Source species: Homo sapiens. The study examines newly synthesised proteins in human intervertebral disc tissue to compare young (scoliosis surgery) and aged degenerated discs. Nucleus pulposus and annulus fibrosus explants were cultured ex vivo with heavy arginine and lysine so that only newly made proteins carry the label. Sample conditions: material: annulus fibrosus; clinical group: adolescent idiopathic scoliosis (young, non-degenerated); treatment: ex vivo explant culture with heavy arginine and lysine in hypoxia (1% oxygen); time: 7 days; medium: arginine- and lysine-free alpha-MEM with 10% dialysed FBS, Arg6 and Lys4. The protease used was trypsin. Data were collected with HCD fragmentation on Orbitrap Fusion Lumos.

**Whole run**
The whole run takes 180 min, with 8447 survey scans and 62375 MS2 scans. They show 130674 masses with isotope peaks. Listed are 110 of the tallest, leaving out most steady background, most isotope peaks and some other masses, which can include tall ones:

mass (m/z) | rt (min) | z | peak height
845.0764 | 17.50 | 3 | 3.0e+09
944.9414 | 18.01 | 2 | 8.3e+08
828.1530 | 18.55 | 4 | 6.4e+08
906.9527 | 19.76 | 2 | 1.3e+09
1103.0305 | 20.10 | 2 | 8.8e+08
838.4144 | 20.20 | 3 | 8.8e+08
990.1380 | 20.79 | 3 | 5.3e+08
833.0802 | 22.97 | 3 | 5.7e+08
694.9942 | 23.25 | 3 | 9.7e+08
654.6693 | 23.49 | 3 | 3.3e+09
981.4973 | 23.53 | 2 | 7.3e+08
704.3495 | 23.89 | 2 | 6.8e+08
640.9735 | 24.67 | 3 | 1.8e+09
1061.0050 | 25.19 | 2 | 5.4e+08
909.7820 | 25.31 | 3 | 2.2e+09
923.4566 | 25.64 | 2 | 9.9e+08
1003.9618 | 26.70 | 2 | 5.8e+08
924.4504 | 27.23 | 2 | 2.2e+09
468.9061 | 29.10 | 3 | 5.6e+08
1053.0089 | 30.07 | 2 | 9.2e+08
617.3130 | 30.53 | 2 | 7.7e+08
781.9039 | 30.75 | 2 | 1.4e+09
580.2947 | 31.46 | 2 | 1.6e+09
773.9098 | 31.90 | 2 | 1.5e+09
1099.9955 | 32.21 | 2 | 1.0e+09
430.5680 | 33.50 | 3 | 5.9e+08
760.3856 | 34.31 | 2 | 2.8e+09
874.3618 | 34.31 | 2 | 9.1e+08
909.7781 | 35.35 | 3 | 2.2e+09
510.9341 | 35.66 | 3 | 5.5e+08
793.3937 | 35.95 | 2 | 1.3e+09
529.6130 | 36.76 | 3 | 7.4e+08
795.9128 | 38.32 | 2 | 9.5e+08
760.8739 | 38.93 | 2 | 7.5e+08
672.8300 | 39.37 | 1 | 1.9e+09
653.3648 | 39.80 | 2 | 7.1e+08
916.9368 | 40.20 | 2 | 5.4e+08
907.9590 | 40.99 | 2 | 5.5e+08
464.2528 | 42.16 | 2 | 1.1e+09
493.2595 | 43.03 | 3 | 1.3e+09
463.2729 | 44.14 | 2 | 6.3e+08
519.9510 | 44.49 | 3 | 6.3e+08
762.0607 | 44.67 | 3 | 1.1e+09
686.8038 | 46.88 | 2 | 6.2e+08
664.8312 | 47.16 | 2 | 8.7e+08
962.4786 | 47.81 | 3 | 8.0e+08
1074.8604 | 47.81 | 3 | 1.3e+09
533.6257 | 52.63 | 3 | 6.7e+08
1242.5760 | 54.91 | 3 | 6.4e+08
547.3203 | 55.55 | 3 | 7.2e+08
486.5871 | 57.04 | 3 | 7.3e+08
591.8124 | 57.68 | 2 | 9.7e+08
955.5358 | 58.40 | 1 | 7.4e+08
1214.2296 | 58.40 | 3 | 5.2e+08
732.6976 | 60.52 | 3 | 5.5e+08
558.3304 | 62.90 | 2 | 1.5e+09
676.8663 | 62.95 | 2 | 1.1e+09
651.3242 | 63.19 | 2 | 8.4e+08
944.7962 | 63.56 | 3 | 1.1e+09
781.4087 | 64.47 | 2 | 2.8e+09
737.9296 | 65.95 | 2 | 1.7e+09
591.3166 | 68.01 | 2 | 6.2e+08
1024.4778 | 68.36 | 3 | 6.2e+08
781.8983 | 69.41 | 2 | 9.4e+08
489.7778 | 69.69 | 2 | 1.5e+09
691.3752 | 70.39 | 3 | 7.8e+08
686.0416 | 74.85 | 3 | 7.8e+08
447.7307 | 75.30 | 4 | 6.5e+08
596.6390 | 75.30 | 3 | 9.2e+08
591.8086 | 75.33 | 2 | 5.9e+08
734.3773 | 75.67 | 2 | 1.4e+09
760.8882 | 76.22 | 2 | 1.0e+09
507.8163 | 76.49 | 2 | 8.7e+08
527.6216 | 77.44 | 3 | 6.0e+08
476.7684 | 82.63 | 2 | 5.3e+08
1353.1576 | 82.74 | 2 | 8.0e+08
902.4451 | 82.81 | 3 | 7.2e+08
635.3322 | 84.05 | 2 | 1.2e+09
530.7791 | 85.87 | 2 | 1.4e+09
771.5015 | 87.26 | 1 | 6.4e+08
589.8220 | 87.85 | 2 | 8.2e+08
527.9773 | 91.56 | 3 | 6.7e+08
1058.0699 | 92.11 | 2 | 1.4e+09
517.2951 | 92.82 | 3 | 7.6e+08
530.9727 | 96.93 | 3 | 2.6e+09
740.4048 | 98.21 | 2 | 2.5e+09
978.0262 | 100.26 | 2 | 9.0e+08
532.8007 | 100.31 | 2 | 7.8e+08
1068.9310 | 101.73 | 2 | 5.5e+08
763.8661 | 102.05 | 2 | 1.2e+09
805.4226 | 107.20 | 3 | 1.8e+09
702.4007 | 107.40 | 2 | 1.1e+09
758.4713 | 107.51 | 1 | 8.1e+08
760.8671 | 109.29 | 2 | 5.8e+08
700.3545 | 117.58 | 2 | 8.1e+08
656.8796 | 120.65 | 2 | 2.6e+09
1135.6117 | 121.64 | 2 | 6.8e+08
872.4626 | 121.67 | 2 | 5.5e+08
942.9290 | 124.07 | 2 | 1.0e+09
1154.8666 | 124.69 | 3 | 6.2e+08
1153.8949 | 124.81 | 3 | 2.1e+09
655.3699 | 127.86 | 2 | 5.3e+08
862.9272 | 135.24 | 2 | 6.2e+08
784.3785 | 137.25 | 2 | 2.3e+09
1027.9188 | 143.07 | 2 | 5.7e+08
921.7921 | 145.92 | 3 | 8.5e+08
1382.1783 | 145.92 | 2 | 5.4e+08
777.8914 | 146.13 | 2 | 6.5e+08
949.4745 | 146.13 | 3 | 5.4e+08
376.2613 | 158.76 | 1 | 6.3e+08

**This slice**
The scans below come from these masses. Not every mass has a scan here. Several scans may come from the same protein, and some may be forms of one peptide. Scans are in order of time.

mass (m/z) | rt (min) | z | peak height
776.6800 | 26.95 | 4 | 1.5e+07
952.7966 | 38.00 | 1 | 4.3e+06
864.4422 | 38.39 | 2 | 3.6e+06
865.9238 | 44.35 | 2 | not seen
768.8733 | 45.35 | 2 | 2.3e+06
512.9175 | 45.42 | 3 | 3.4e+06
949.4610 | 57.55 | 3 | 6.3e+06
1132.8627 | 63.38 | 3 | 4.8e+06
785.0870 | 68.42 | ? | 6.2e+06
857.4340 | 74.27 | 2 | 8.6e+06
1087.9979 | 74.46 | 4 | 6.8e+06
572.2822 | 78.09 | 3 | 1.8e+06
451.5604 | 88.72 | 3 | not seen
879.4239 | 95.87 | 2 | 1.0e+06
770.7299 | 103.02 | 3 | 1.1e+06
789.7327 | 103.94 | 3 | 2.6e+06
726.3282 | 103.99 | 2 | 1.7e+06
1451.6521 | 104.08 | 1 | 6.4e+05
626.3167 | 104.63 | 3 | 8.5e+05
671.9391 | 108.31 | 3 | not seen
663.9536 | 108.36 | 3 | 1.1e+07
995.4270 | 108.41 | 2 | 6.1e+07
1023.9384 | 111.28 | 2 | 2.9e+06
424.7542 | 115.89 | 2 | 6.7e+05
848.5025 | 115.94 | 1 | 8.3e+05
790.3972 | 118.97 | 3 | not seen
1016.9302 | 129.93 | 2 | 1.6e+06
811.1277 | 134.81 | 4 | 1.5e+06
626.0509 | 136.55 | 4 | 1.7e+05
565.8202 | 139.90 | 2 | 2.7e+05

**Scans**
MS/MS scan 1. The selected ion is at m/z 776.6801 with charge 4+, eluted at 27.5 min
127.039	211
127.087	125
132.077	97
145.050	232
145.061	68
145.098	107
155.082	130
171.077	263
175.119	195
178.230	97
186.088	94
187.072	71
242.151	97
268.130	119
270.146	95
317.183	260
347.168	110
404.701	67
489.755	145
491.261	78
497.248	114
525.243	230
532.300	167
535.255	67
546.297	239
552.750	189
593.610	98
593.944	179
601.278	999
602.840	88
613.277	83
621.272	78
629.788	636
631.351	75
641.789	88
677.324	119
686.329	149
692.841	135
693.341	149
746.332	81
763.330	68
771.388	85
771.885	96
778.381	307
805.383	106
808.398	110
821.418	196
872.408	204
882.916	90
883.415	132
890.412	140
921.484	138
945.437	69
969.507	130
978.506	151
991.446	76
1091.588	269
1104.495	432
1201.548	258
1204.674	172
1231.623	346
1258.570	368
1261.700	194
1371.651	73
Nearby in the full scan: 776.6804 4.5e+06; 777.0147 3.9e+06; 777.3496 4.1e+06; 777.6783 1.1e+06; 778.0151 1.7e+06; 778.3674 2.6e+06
Ion assignments: no ion series assigned
Top candidate: no reliable match

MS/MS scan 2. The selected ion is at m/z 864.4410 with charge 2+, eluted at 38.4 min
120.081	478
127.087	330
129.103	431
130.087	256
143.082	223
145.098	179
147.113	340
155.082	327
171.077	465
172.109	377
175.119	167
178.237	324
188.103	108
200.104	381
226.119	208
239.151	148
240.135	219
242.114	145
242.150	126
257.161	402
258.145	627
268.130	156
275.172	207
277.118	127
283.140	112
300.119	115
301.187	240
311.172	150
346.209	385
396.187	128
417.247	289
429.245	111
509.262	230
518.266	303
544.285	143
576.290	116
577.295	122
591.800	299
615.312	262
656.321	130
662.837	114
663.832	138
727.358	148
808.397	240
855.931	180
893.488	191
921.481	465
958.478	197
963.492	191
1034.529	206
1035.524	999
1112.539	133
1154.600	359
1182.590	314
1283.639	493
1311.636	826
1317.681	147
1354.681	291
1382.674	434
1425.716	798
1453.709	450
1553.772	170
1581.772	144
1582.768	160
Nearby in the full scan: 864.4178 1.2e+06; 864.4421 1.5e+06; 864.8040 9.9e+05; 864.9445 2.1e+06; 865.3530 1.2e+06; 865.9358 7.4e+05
Ion assignments: 147.113 is y1 +K, 275.172 is y2 +Q, 346.209 is y3 +A, 417.247 is y4 +A, 200.104 is b2 +(+57.02)-AA, 544.285 is b5 +TSR, 808.397 is b7 +YT, 921.481 is b8 +L, 1035.524 is b9 +N, 518.266 is b9(2+), 1182.590 is b10 +F, 591.800 is b10(2+), 1311.636 is b11 +E, 656.321 is b11(2+), 1382.674 is b12 +A, 1453.709 is b13 +A, 727.358 is b13(2+), 1581.772 is b14 +Q, 129.103 is y1-H2O, 130.087 is y1-NH3, 257.161 is y2-H2O, 258.145 is y2-NH3, 283.140 is b3-H2O, 396.187 is b7-NH3(2+), 509.262 is b9-H2O(2+), 172.109 is a2, 893.488 is a8, 1154.600 is a10, 1283.639 is a11, 1354.681 is a12, 1425.716 is a13, 1553.772 is a14, 855.931 is parent-NH3(2+), 143.082 is AA internal, 277.118 is FE internal, 120.081 is F immonium, 1582.768 is b14 13C
Top candidate: (+57.02)-AATSRYTLNFEAAQK
Confidence: 0.55
Also possible: something else 0.45

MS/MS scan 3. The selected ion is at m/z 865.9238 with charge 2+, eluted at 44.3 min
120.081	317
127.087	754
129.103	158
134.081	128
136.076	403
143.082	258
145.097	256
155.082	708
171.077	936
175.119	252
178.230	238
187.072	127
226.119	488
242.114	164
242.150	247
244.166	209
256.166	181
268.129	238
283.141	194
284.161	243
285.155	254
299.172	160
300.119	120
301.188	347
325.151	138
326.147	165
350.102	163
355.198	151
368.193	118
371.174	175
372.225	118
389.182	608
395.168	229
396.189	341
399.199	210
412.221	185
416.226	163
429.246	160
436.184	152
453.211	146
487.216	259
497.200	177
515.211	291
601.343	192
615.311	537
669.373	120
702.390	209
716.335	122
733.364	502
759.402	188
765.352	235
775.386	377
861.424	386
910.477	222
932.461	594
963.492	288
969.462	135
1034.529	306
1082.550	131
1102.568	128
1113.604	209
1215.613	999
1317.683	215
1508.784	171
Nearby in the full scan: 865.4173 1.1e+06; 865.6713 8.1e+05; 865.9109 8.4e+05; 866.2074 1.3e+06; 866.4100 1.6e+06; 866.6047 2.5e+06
Ion assignments: 775.386 is y7, 969.462 is y9 +GH, 1082.550 is y10 +I, 350.102 is b3 +M(+15.99)SD, 129.103 is y1-H2O, 171.077 is b2-CH4SO
Top candidate: M(+15.99)SDLSVIGHPIDSESK
Confidence: 0.90

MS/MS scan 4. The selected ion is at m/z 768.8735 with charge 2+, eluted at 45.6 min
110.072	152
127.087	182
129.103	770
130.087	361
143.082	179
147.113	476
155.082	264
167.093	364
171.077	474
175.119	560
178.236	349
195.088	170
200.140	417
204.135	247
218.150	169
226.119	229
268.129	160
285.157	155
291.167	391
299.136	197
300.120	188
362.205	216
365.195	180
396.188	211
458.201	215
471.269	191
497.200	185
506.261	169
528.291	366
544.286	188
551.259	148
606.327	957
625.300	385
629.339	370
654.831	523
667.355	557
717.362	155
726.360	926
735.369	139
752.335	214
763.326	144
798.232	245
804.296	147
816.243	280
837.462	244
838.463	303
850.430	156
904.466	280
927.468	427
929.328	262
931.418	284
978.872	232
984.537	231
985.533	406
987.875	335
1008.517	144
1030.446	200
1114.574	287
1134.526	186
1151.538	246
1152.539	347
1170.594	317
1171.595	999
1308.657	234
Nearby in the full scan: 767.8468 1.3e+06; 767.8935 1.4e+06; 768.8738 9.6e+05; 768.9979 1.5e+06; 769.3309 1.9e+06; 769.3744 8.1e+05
Ion assignments: 147.113 is y1 +K, 204.135 is y2 +G, 291.167 is y3 +S, 362.205 is y4 +A, 606.327 is y6 +PF, 735.369 is y7 +E, 1151.538 is y10 +ETW, 200.140 is b2 +KA, 931.418 is b8, 129.103 is y1-H2O, 130.087 is y1-NH3, 717.362 is y7-H2O, 1152.539 is y10 13C
Top candidate: KAADETWEPFASGK
Confidence: 0.99

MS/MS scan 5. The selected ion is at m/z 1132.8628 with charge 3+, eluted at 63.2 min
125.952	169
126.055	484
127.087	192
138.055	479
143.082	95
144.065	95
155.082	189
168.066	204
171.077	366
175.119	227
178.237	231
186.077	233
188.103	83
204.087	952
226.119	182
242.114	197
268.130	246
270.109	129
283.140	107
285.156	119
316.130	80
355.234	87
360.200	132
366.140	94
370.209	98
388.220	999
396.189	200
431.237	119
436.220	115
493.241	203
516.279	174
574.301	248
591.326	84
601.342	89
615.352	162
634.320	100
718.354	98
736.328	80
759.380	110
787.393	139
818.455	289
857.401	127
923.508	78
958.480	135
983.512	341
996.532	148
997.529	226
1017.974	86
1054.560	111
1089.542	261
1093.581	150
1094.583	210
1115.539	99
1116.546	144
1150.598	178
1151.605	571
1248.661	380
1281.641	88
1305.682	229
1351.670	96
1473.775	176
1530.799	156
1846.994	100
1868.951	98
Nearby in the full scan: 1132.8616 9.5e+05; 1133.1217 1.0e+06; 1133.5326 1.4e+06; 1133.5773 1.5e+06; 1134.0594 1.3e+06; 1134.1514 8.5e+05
Ion assignments: no ion series assigned
Top candidate: no confident match

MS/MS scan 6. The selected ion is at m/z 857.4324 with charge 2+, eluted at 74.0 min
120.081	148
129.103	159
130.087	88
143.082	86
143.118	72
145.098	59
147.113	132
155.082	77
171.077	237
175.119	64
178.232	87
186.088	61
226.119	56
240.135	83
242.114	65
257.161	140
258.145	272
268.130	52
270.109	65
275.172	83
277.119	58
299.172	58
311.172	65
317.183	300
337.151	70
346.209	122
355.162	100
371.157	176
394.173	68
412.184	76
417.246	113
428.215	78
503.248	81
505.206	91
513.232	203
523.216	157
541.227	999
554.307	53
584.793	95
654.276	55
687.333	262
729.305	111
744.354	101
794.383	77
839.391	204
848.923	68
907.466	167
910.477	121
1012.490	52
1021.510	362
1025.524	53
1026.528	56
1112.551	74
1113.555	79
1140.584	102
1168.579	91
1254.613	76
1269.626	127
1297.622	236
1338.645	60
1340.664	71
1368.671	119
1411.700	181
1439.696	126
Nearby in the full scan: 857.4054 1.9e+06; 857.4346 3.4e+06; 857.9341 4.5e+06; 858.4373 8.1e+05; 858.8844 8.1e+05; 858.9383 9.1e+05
Ion assignments: 147.113 is y1 +K, 275.172 is y2 +Q, 346.209 is y3 +A, 417.246 is y4 +A, 186.088 is b2 +(+43.01)-AA, 794.383 is b7, 907.466 is b8 +L, 1021.510 is b9 +N, 1168.579 is b10 +F, 584.793 is b10(2+), 1297.622 is b11 +E, 1439.696 is b13 +AA, 129.103 is y1-H2O, 130.087 is y1-NH3, 257.161 is y2-H2O, 258.145 is y2-NH3, 1140.584 is a10, 1269.626 is a11, 1411.700 is a13, 848.923 is parent-NH3(2+), 120.081 is F immonium
Top candidate: (+43.01)-AATSRYTLNFEAAQK
Confidence: 0.45
Also possible: something else 0.55

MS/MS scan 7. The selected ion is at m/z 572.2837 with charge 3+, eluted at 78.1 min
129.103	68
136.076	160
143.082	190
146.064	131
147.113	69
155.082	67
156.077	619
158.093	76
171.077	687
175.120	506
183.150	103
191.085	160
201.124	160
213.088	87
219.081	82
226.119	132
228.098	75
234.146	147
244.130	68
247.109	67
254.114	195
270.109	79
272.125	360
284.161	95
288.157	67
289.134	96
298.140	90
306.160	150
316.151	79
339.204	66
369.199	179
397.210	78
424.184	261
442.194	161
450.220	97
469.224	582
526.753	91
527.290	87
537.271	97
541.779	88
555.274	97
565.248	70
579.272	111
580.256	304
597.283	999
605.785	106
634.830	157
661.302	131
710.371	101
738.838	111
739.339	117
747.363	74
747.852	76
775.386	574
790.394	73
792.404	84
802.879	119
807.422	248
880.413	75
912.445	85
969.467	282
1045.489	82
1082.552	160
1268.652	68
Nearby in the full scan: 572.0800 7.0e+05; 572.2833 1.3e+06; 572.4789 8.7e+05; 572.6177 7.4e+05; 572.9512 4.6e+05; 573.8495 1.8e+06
Compared with scan 3, this peptide measures about 16.00 Da lighter. The peaks in common include that scan's y7, y9 and y10.
Ion assignments: 147.113 is y1 +K, 234.146 is y2 +S, 450.220 is y4 +SE, 565.248 is y5 +D, 775.386 is y7 +PI, 912.445 is y8 +H, 969.467 is y9 +G, 1082.552 is y10 +I, 541.779 is y10(2+), 1268.652 is y12 +SV, 634.830 is y12(2+), 792.404 is y15(2+) +SDL, 219.081 is b2 +MS, 129.103 is y1-H2O, 661.302 is y6-NH3, 191.085 is a2, 298.140 is SDL-H2O internal, 316.151 is SDL internal
Top candidate: MSDLSVIGHPIDSESK
Confidence: 0.99

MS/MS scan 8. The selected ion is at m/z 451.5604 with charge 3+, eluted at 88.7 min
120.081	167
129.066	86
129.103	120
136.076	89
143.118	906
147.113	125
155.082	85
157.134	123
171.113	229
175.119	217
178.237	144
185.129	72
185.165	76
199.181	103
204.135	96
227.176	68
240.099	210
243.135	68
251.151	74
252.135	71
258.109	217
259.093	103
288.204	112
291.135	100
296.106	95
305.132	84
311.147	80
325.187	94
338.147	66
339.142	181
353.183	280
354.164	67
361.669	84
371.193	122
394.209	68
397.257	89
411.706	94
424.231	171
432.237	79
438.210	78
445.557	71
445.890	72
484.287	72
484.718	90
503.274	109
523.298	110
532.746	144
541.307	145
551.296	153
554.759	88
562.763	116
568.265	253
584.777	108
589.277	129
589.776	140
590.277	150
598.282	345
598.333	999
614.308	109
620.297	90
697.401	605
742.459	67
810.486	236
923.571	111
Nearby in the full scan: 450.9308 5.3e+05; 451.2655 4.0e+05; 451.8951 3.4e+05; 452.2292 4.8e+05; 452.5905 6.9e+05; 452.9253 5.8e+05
Ion assignments: 175.119 is y1 +R, 432.237 is y3 +AW, 503.274 is y4 +A, 484.718 is y8(2+), 584.777 is y10(2+) +TV, 620.297 is y11(2+) +A, 185.129 is b2 +LA, 614.308 is y5-NH3, 157.134 is a2, 445.557 is parent-H2O(3+), 445.890 is parent-NH3(3+)
Top candidate: LATVGELQAAWR + a calcium ion in place of two protons (+37.947 Da) (site open)
Confidence: 0.40
Also possible: something else 0.60

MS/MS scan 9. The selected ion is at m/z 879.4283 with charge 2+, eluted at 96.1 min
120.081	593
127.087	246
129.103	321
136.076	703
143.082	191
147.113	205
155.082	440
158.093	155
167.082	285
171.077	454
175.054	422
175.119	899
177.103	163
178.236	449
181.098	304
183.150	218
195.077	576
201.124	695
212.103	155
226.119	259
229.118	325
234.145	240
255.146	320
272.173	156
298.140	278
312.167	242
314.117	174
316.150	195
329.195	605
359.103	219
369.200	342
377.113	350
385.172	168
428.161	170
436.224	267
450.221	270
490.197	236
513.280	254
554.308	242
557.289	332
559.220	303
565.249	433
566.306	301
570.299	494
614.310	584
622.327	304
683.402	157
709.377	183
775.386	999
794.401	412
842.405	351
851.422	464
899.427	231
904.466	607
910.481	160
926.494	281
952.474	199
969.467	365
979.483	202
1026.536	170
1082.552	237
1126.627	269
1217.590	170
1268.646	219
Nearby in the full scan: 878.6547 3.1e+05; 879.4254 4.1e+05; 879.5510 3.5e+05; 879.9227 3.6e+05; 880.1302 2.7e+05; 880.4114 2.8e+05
Against scan 7, the neutral mass is about 43.01 Da heavier. The peaks in common include that scan's y1, y2, y4, y5, y7, y9, y10 and y12.
Ion assignments: 147.113 is y1 +K, 234.145 is y2 +S, 450.221 is y4 +SE, 565.249 is y5 +D, 775.386 is y7 +PI, 969.467 is y9 +GH, 1082.552 is y10 +I, 1268.646 is y12 +SV, 175.054 is b1 +(+43.01)-M, 377.113 is b3 +SD, 490.197 is b4 +L, 129.103 is y1-H2O, 359.103 is b3-H2O, 559.220 is b5-H2O, 298.140 is SDL-H2O internal, 316.150 is SDL internal
Top candidate: (+43.01)-MSDLSVIGHPIDSESK
Confidence: 0.90

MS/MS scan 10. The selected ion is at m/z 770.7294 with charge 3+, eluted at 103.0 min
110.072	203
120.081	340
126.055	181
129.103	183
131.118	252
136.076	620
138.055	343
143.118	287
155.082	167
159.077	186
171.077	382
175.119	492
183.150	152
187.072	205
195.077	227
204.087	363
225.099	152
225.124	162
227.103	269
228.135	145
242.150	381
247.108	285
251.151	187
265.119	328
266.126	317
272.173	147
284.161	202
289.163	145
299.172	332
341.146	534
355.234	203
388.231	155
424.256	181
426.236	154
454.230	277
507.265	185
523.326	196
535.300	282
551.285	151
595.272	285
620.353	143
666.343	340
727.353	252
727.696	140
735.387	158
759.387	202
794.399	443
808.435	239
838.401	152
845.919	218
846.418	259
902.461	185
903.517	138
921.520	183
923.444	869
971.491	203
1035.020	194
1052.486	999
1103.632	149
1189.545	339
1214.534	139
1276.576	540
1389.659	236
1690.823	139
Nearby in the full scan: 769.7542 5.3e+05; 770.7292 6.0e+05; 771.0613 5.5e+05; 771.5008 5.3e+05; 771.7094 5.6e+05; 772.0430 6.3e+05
Ion assignments: 175.119 is y1 +R, 289.163 is y2 +N, 388.231 is y3 +V, 535.300 is y4 +F, 666.343 is y5 +M, 794.399 is y6 +Q, 923.444 is y7 +E, 1052.486 is y8 +E, 1189.545 is y9 +H, 595.272 is y9(2+), 1276.576 is y10 +S, 1389.659 is y11 +L, 1690.823 is y14 +TSI, 845.919 is y14(2+), 902.461 is y15(2+) +L, 1035.020 is y18(2+) +GAH, 242.150 is b2 +LQ, 299.172 is b3 +G, 507.265 is b5 +AH, 620.353 is b6 +L, 808.435 is b8 +TS, 921.520 is b9 +I, 225.124 is b2-NH3, 1103.632 is b11-H2O, 225.099 is SH internal, 251.151 is HL internal, 266.126 is GAH internal, 110.072 is H immonium, 120.081 is F immonium, 846.418 is y14(2+) 13C
Top candidate: LQGAHLTSILSHEEQMFVNR
Confidence: 0.99

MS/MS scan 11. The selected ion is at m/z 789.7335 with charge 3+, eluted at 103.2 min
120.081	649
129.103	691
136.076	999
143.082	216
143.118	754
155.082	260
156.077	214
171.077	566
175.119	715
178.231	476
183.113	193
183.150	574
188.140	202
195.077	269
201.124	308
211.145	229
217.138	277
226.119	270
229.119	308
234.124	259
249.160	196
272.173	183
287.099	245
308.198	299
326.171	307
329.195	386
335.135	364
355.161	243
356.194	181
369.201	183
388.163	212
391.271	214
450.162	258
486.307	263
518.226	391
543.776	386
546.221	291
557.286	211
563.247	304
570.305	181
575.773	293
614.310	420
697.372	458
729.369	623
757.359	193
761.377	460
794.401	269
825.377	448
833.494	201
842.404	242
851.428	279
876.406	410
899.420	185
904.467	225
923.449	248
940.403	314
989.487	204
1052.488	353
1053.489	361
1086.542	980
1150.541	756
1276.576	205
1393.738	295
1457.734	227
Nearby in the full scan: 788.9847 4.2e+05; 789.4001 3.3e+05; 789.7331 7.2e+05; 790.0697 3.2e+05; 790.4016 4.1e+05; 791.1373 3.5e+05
Ion assignments: 175.119 is y1 +R, 794.401 is y6, 923.449 is y7 +E, 1052.488 is y8 +E, 1276.576 is y10 +SH, 356.194 is b3 +(+57.02)-LQG, 851.428 is b15(2+), 143.118 is a1, 120.081 is F immonium, 1053.489 is y8 13C
Top candidate: (+57.02)-LQGAHLTSILSHEEQMFVNR
Confidence: 0.40
Also possible: something else 0.60

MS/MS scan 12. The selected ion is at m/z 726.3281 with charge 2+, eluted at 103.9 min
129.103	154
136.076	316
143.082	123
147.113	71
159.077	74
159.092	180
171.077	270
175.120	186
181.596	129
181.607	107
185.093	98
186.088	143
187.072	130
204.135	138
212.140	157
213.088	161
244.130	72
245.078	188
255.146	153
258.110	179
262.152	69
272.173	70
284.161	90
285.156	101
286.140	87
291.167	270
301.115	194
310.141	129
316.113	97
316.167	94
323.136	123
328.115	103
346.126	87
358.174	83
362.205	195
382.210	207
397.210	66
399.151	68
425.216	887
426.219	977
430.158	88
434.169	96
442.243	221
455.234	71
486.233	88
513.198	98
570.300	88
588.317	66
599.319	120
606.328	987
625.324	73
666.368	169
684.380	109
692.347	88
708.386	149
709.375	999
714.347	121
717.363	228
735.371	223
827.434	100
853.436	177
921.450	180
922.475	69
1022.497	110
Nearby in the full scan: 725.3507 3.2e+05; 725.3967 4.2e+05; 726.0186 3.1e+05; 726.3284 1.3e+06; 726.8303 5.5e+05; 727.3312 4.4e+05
Against scan 4, the neutral mass is about 85.09 Da lighter. Shared peaks include that scan's y1, y2, y3, y4, y6 and y7.
Ion assignments: 147.113 is y1 +K, 204.135 is y2 +G, 291.167 is y3 +S, 362.205 is y4 +A, 606.328 is y6 +PF, 735.371 is y7 +E, 921.450 is y8 +W, 1022.497 is y9 +T, 186.088 is b2 +(+43.01)-AA, 301.115 is b3 +D, 430.158 is b4 +E, 129.103 is y1-H2O, 588.317 is y6-H2O, 717.363 is y7-H2O, 513.198 is b5-H2O, 316.113 is ADE internal, 316.167 is PFA internal, 328.115 is DET-H2O internal, 346.126 is DET internal, 159.092 is W immonium
Top candidate: (+43.01)-AADETWEPFASGK
Confidence: 0.85
Also possible: something else 0.15

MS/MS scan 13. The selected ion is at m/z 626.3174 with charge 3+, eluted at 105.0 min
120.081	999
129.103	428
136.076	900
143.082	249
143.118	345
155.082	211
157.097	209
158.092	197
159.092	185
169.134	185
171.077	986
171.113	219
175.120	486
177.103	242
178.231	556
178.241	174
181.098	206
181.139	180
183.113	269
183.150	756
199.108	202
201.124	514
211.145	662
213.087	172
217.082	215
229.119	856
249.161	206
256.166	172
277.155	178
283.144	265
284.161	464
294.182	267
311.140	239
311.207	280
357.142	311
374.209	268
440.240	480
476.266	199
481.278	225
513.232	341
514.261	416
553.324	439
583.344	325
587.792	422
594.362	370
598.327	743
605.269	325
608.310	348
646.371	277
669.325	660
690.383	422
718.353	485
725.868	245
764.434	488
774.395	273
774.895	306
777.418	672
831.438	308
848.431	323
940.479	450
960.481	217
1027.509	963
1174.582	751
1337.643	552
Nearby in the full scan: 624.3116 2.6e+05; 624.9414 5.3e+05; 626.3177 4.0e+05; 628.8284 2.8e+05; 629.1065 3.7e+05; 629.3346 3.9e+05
Ion assignments: 181.139 is y1 +R(+6.02), 440.240 is y3 +VC(+57.02), 553.324 is y4 +L, 690.383 is y5 +H, 777.418 is y6 +S, 940.479 is y7 +Y, 1027.509 is y8 +S, 514.261 is y8(2+), 1174.582 is y9 +F, 587.792 is y9(2+), 1337.643 is y10 +Y, 669.325 is y10(2+), 725.868 is y11(2+) +L, 774.395 is y12(2+) +P, 229.119 is b2 +LD, 201.124 is a2, 171.113 is TP-CO internal, 181.098 is TP-H2O internal, 183.150 is PL-CO internal, 199.108 is TP internal, 211.145 is PL internal, 217.082 is DT internal, 249.161 is LY-CO internal, 277.155 is LY internal, 283.144 is YF-CO internal, 311.140 is YF internal, 374.209 is PLY internal, 608.310 is PLYFS internal, 120.081 is F immonium, 136.076 is Y immonium, 774.895 is y12(2+) 13C
Top candidate: LDTPLYFSYSHLVC(+57.02)R(+6.02)
Confidence: 0.99

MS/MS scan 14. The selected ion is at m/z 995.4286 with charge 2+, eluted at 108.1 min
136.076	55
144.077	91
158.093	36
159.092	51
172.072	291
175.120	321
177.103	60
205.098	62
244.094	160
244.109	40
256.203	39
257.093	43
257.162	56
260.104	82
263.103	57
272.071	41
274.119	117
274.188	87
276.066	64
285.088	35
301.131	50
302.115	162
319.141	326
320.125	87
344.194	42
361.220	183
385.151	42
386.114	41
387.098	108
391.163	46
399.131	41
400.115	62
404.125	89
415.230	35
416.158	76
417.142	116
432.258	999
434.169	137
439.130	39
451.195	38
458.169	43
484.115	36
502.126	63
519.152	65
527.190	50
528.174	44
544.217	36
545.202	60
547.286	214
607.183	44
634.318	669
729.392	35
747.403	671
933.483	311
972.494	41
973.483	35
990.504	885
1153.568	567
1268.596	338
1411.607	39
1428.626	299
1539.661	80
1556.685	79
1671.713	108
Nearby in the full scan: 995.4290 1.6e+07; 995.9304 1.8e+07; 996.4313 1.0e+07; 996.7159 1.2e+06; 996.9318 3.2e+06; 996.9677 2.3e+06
Ion assignments: 175.120 is y1 +R, 274.188 is y2 +V, 361.220 is y3 +S, 432.258 is y4 +A, 547.286 is y5 +D, 634.318 is y6 +S, 747.403 is y7 +L, 933.483 is y8 +W, 990.504 is y9 +G, 1153.568 is y10 +Y, 1268.596 is y11 +D, 1428.626 is y12 +C(+57.02), 1556.685 is y13 +Q, 1671.713 is y14 +D, 172.072 is b2 +NG, 319.141 is b3 +F, 434.169 is b4 +D, 158.093 is y1-NH3, 257.162 is y2-NH3, 344.194 is y3-NH3, 415.230 is y4-NH3, 729.392 is y7-H2O, 972.494 is y9-H2O, 973.483 is y9-NH3, 1411.607 is y12-NH3, 1539.661 is y13-NH3, 301.131 is b3-H2O, 302.115 is b3-NH3, 416.158 is b4-H2O, 417.142 is b4-NH3, 544.217 is b5-H2O, 545.202 is b5-NH3, 144.077 is a2, 177.103 is GF-CO internal, 205.098 is GF internal, 244.094 is DQ internal, 244.109 is GW internal, 263.103 is FD internal, 276.066 is C(+57.02)D internal, 320.125 is GFD internal, 391.163 is FDQ internal, 404.125 is DQC(+57.02) internal, 439.130 is C(+57.02)DY internal, 519.152 is DQC(+57.02)D internal, 136.076 is Y immonium, 159.092 is W immonium
Top candidate: NGFDQC(+57.02)DYGWLSDASVR
Confidence: 0.99

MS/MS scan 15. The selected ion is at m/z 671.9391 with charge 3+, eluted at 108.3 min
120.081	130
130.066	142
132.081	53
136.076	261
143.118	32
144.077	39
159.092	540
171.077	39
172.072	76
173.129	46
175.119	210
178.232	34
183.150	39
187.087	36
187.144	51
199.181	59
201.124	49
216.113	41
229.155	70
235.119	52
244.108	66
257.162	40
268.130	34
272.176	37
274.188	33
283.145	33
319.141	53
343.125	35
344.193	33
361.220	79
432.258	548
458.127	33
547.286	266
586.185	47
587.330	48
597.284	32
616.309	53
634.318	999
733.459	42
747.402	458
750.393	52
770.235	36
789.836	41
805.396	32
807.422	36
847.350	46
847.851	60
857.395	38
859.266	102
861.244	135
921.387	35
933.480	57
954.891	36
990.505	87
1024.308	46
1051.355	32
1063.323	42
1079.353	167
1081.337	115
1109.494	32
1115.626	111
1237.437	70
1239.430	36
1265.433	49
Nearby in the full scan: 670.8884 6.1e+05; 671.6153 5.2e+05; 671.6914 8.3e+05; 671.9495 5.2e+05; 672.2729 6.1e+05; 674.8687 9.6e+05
Against scan 14, the neutral mass is about 23.95 Da heavier. Shared peaks include that scan's y2, y3, y4, y5, y6, y7, y8 and y9. Moved by the same mass: scan 14's b4 to 458.127.
Ion assignments: 175.119 is y1 +R, 274.188 is y2 +V, 361.220 is y3 +S, 432.258 is y4 +A, 547.286 is y5 +D, 634.318 is y6 +S, 747.402 is y7 +L, 933.480 is y8 +W, 990.505 is y9 +G, 172.072 is b2 +NG, 319.141 is b3 +F, 458.127 is b4 +D(+23.96), 586.185 is b5 +Q, 861.244 is b7 +C(+57.02)D, 1024.308 is b8 +Y, 1081.337 is b9 +G, 257.162 is y2-NH3, 344.193 is y3-NH3, 616.309 is y6-H2O, 1063.323 is b9-H2O, 144.077 is a2, 173.129 is LS-CO internal, 201.124 is LS internal, 216.113 is GW-CO internal, 244.108 is GW internal, 120.081 is F immonium, 136.076 is Y immonium, 159.092 is W immonium
Top candidate: NGFDQC(+57.02)DYGWLSDASVR, carrying an aluminium ion in place of three protons (+23.958 Da) at an undetermined site
Confidence: 0.90

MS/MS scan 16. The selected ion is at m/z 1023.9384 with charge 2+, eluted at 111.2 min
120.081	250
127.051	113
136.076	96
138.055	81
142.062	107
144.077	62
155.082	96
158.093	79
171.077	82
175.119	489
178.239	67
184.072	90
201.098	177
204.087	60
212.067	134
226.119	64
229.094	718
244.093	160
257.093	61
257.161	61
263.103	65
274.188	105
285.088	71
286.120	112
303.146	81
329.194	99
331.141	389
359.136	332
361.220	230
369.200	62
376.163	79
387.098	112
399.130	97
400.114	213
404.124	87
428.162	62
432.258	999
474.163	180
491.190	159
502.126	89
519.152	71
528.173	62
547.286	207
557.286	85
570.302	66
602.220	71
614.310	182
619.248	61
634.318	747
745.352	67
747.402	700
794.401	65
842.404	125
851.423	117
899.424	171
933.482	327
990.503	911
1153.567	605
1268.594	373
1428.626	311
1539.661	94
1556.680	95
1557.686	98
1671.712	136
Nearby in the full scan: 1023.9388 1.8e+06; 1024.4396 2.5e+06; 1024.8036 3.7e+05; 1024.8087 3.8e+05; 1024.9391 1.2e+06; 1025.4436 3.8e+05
Ion assignments: 175.119 is y1 +R, 274.188 is y2 +V, 361.220 is y3 +S, 432.258 is y4 +A, 547.286 is y5 +D, 634.318 is y6 +S, 747.402 is y7 +L, 933.482 is y8 +W, 990.503 is y9 +G, 1153.567 is y10 +Y, 1268.594 is y11 +D, 1428.626 is y12 +C(+57.02), 1556.680 is y13 +Q, 1671.712 is y14 +D, 229.094 is b2 +(+57.02)-NG, 376.163 is b3 +F, 491.190 is b4 +D, 619.248 is b5 +Q, 158.093 is y1-NH3, 257.161 is y2-NH3, 1539.661 is y13-NH3, 212.067 is b2-NH3, 359.136 is b3-NH3, 474.163 is b4-NH3, 602.220 is b5-NH3, 144.077 is a1, 201.098 is a2, 244.093 is DQ internal, 263.103 is FD internal, 404.124 is DQC(+57.02) internal, 519.152 is DQC(+57.02)D internal, 120.081 is F immonium, 136.076 is Y immonium, 1557.686 is y13 13C
Top candidate: (+57.02)-NGFDQC(+57.02)DYGWLSDASVR
Confidence: 0.35
Also possible: something else 0.65

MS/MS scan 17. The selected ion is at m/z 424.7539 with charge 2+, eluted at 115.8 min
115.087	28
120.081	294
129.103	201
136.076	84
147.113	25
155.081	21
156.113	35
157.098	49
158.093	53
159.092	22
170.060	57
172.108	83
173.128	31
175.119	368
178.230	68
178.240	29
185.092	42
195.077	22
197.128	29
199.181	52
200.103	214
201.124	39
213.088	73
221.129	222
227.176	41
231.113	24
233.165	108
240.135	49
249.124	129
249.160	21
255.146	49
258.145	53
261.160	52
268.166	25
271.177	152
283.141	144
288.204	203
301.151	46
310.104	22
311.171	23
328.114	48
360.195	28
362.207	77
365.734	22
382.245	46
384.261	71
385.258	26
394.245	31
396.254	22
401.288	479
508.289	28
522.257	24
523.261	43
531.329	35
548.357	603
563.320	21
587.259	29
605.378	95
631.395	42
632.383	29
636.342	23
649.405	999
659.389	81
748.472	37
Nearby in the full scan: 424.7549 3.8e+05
Ion assignments: 175.119 is y1 +R, 288.204 is y2 +L, 401.288 is y3 +L, 548.357 is y4 +F, 649.405 is y5 +T, 748.472 is y6 +V, 200.103 is b2 +(+43.01)-GV, 301.151 is b3 +T, 158.093 is y1-NH3, 271.177 is y2-NH3, 384.261 is y3-NH3, 531.329 is y4-NH3, 631.395 is y5-H2O, 632.383 is y5-NH3, 365.734 is y6-H2O(2+), 283.141 is b3-H2O, 172.108 is a2, 173.128 is VT-CO internal, 199.181 is LL-CO internal, 201.124 is VT internal, 221.129 is TF-CO internal, 227.176 is LL internal, 231.113 is TF-H2O internal, 233.165 is FL-CO internal, 249.124 is TF internal, 261.160 is FL internal, 362.207 is TFL internal, 120.081 is F immonium
Top candidate: (+43.01)-GVTFLLR
Confidence: 0.90

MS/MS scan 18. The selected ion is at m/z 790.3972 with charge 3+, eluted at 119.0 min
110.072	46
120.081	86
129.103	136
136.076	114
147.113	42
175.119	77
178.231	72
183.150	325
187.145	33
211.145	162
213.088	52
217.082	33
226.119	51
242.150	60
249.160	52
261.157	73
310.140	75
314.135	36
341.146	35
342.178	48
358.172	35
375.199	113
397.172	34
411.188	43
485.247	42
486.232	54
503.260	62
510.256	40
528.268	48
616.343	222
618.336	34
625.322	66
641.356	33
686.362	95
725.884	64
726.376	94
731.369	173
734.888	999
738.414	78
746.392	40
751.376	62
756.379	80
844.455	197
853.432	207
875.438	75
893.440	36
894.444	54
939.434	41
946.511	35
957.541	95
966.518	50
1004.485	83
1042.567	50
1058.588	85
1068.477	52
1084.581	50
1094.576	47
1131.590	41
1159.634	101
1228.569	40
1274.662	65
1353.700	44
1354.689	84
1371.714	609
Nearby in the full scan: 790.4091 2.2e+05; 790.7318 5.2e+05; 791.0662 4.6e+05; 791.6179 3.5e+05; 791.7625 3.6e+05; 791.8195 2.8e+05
Ion assignments: 175.119 is y1 +R, 939.434 is y7, 1068.477 is y8 +E, 342.178 is b3 +(+43.01)-LQG, 618.336 is y5-CH4SO, 875.438 is y7-CH4SO, 1004.485 is y8-CH4SO, 1228.569 is y10-CH4SO, 746.392 is b7-H2O, 946.511 is b9-H2O, 129.103 is a1, 110.072 is H immonium, 120.081 is F immonium
Top candidate: (+43.01)-LQGAHLTSILSHEEQM(+15.99)FVNR
Confidence: 0.30
Also possible: something else 0.70

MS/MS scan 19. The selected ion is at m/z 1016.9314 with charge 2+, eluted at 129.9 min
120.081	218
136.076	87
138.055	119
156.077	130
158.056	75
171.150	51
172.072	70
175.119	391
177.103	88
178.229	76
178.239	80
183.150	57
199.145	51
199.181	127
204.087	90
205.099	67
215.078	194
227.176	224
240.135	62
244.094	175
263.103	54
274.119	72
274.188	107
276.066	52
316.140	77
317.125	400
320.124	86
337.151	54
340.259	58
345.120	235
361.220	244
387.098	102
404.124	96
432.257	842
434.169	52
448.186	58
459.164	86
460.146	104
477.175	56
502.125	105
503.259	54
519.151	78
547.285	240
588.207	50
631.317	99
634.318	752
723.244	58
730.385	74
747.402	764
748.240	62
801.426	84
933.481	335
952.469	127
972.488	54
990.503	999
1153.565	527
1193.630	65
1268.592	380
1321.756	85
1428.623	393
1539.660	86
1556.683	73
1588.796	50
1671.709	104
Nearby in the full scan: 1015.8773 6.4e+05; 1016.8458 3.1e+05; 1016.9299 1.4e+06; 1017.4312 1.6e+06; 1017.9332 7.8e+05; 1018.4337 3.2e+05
Ion assignments: 175.119 is y1 +R, 274.188 is y2 +V, 361.220 is y3 +S, 432.257 is y4 +A, 547.285 is y5 +D, 634.318 is y6 +S, 747.402 is y7 +L, 933.481 is y8 +W, 990.503 is y9 +G, 1153.565 is y10 +Y, 1268.592 is y11 +D, 1428.623 is y12 +C(+57.02), 1556.683 is y13 +Q, 1671.709 is y14 +D, 158.056 is b1 +(+43.01)-N, 215.078 is b2 +G, 477.175 is b4 +FD, 972.488 is y9-H2O, 1539.660 is y13-NH3, 345.120 is b3-NH3, 459.164 is b4-H2O, 460.146 is b4-NH3, 588.207 is b5-NH3, 748.240 is b6-NH3, 177.103 is GF-CO internal, 205.099 is GF internal, 244.094 is DQ internal, 263.103 is FD internal, 276.066 is C(+57.02)D internal, 320.124 is GFD internal, 404.124 is DQC(+57.02) internal, 448.186 is GFDQ internal, 519.151 is DQC(+57.02)D internal, 120.081 is F immonium, 136.076 is Y immonium
Top candidate: (+43.01)-NGFDQC(+57.02)DYGWLSDASVR
Confidence: 0.25
Also possible: something else 0.75

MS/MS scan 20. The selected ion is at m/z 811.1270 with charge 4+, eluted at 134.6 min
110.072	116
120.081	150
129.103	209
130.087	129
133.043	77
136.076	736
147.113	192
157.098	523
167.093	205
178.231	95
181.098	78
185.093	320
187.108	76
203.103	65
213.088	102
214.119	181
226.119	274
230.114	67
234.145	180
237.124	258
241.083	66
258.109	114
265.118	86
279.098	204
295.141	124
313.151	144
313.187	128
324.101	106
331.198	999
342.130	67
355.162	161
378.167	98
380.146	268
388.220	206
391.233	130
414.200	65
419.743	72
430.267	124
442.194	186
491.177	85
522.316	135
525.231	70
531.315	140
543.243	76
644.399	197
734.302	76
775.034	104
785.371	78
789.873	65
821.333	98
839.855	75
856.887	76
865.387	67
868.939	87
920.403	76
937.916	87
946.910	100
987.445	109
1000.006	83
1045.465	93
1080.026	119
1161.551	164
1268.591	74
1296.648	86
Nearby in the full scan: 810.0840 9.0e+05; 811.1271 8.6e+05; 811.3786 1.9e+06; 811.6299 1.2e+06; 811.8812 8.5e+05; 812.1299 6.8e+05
Ion assignments: 147.113 is y1 +K, 234.145 is y2 +S, 331.198 is y3 +P, 430.267 is y4 +V, 531.315 is y5 +T, 644.399 is y6 +L, 419.743 is y7(2+) +H(+57.02), 868.939 is y15(2+), 1000.006 is y17(2+) +YV, 1080.026 is y18(2+) +C(+57.02), 1161.551 is y19(2+) +Y, 1268.591 is y21(2+) +DV, 185.093 is b2 +SP, 313.151 is b3 +Q, 442.194 is b4 +E, 543.243 is b5 +T, 821.333 is b7 +YD, 920.403 is b8 +V, 129.103 is y1-H2O, 130.087 is y1-NH3, 313.187 is y3-H2O, 295.141 is b3-H2O, 525.231 is b5-H2O, 157.098 is a2, 414.200 is a4, 226.119 is PQ internal, 230.114 is QE-CO internal, 237.124 is TY-CO internal, 258.109 is QE internal, 265.118 is TY internal, 279.098 is YD internal, 324.101 is YC(+57.02) internal, 355.162 is PQE internal, 378.167 is YDV internal, 380.146 is TYD internal, 734.302 is PQETYD internal, 110.072 is H immonium, 120.081 is F immonium, 133.043 is C(cam) immonium, 136.076 is Y immonium
Top candidate: SPQETYDVYC(+57.02)YVDHLDGDVFH(+57.02)LTVPSK
Confidence: 0.35
Also possible: SPQETYDVYC(+57.02)YVDH(+57.02)LDGDVFHLTVPSK 0.30; something else 0.35

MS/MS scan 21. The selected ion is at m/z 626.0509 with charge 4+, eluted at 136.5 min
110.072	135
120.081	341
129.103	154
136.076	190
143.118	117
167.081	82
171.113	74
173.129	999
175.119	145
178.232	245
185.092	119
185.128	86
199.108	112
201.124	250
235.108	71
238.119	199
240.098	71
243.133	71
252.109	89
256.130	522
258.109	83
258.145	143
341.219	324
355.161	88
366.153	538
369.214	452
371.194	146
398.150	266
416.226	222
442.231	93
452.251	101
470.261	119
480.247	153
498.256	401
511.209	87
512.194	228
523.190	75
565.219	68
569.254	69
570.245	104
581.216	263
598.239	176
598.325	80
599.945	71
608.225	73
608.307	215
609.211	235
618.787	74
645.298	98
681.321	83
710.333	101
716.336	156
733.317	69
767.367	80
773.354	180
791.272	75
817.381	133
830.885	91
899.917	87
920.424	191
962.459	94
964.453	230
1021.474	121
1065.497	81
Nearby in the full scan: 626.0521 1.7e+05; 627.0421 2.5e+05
Ion assignments: 175.119 is y1 +R, 416.226 is y4 +SGP, 645.298 is y6 +ND, 716.336 is y7 +A, 817.381 is y8 +T, 964.453 is y9 +F, 201.124 is b2 +SL, 258.145 is b3 +G, 173.129 is a2, 110.072 is H immonium, 120.081 is F immonium
Top candidate: SLGISPFHEFAEVVFTANDSGPR with an aluminium ion in place of three protons (+23.958 Da); the site is not settled
Confidence: 0.40
Also possible: something else 0.60

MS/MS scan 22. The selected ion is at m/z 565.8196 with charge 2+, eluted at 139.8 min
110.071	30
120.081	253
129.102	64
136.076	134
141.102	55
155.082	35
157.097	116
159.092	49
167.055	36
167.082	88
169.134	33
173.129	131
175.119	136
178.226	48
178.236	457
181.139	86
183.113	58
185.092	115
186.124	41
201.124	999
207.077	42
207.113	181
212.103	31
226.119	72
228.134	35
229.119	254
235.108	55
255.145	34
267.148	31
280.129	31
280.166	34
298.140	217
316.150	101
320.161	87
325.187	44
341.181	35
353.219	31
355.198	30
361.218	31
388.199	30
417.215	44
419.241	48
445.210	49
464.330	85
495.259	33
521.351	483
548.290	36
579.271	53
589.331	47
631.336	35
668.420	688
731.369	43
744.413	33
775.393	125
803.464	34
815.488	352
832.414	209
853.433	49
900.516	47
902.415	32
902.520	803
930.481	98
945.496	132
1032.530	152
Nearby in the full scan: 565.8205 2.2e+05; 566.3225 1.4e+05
Ion assignments: 181.139 is y1 +R(+6.02), 464.330 is y4 +GLL, 521.351 is y5 +G, 668.420 is y6 +F, 815.488 is y7 +F, 902.520 is y8 +S, 229.119 is b2 +DL, 316.150 is b3 +S, 298.140 is b3-H2O, 445.210 is b4-H2O, 201.124 is a2, 207.113 is SF-CO internal, 228.134 is GGL internal, 235.108 is SF internal, 495.259 is LSFF internal, 120.081 is F immonium
Top candidate: DLSFFGGLLR(+6.02)
Confidence: 0.99

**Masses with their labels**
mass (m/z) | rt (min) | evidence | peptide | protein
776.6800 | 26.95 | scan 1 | unknown | -
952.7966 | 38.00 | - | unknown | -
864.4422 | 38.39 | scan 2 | (+57.02)-AATSRYTLNFEAAQK (uncertain) | VCAN, if the peptide is right
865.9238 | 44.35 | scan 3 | M(+15.99)SDLSVIGHPIDSESK | VCAN
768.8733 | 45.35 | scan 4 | KAADETWEPFASGK | TTR of Bos taurus, a contaminant
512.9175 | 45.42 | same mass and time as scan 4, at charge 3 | KAADETWEPFASGK | TTR of Bos taurus, a contaminant
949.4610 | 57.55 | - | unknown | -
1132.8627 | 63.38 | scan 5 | unknown | -
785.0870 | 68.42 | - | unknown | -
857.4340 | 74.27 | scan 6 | (+43.01)-AATSRYTLNFEAAQK (only a guess) | VCAN, if the peptide is right
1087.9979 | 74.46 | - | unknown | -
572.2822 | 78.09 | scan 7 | MSDLSVIGHPIDSESK | VCAN
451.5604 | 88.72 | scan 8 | LATVGELQAAWR with a calcium ion in place of two protons (+37.947 Da) (unlocalised) (only a guess) | VCAN, if the peptide is right
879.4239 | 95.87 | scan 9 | (+43.01)-MSDLSVIGHPIDSESK | VCAN
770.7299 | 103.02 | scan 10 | LQGAHLTSILSHEEQMFVNR | VCAN
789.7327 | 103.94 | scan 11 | (+57.02)-LQGAHLTSILSHEEQMFVNR (only a guess) | VCAN, if the peptide is right
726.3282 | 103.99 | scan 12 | (+43.01)-AADETWEPFASGK | TTR of Bos taurus, a contaminant
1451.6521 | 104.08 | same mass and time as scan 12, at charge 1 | (+43.01)-AADETWEPFASGK | TTR of Bos taurus, a contaminant
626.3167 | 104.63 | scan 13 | LDTPLYFSYSHLVC(+57.02)R(+6.02) | P3H1
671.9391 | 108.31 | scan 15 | NGFDQC(+57.02)DYGWLSDASVR plus an aluminium ion in place of three protons (+23.958 Da), site not determined | VCAN
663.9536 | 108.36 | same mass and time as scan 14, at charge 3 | NGFDQC(+57.02)DYGWLSDASVR | VCAN
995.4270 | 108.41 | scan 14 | NGFDQC(+57.02)DYGWLSDASVR | VCAN
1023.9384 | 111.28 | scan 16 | (+57.02)-NGFDQC(+57.02)DYGWLSDASVR (only a guess) | VCAN, if the peptide is right
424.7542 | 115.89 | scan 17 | (+43.01)-GVTFLLR | A1BG
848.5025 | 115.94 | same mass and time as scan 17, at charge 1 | (+43.01)-GVTFLLR | A1BG
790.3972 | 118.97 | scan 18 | (+43.01)-LQGAHLTSILSHEEQM(+15.99)FVNR (only a guess) | VCAN, if the peptide is right
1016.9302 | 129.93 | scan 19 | (+43.01)-NGFDQC(+57.02)DYGWLSDASVR (only a guess) | VCAN, if the peptide is right
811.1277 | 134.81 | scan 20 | SPQETYDVYC(+57.02)YVDHLDGDVFH(+57.02)LTVPSK (only a guess) | VCAN, if the peptide is right
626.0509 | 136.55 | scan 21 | SLGISPFHEFAEVVFTANDSGPR with an aluminium ion in place of three protons (+23.958 Da); the site is not settled (only a guess) | TTR of Bos taurus, a contaminant, if the peptide is right
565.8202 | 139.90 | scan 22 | DLSFFGGLLR(+6.02) | P3H1

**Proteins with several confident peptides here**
- Scans 3, 7, 9, 10, 14 and 15: 3 peptides of Versican core protein (VCAN, P13611). These scans cover residues 289-305, 1337-1352 and 3199-3218 of its 3396 residues. Scans 2, 6, 8, 11, 16, 18, 19 and 20 may belong here too.
- Scans 4 and 12: 2 peptides of Transthyretin (TTR, O46375, Bos taurus), a common contaminant. These scans cover residues 55-68 of its 147 residues. Scan 21 may belong here too.
- Scans 13 and 22: 2 peptides of Prolyl 3-hydroxylase 1 (P3H1, Q32P28). These scans cover residues 106-115 and 555-569 of its 736 residues.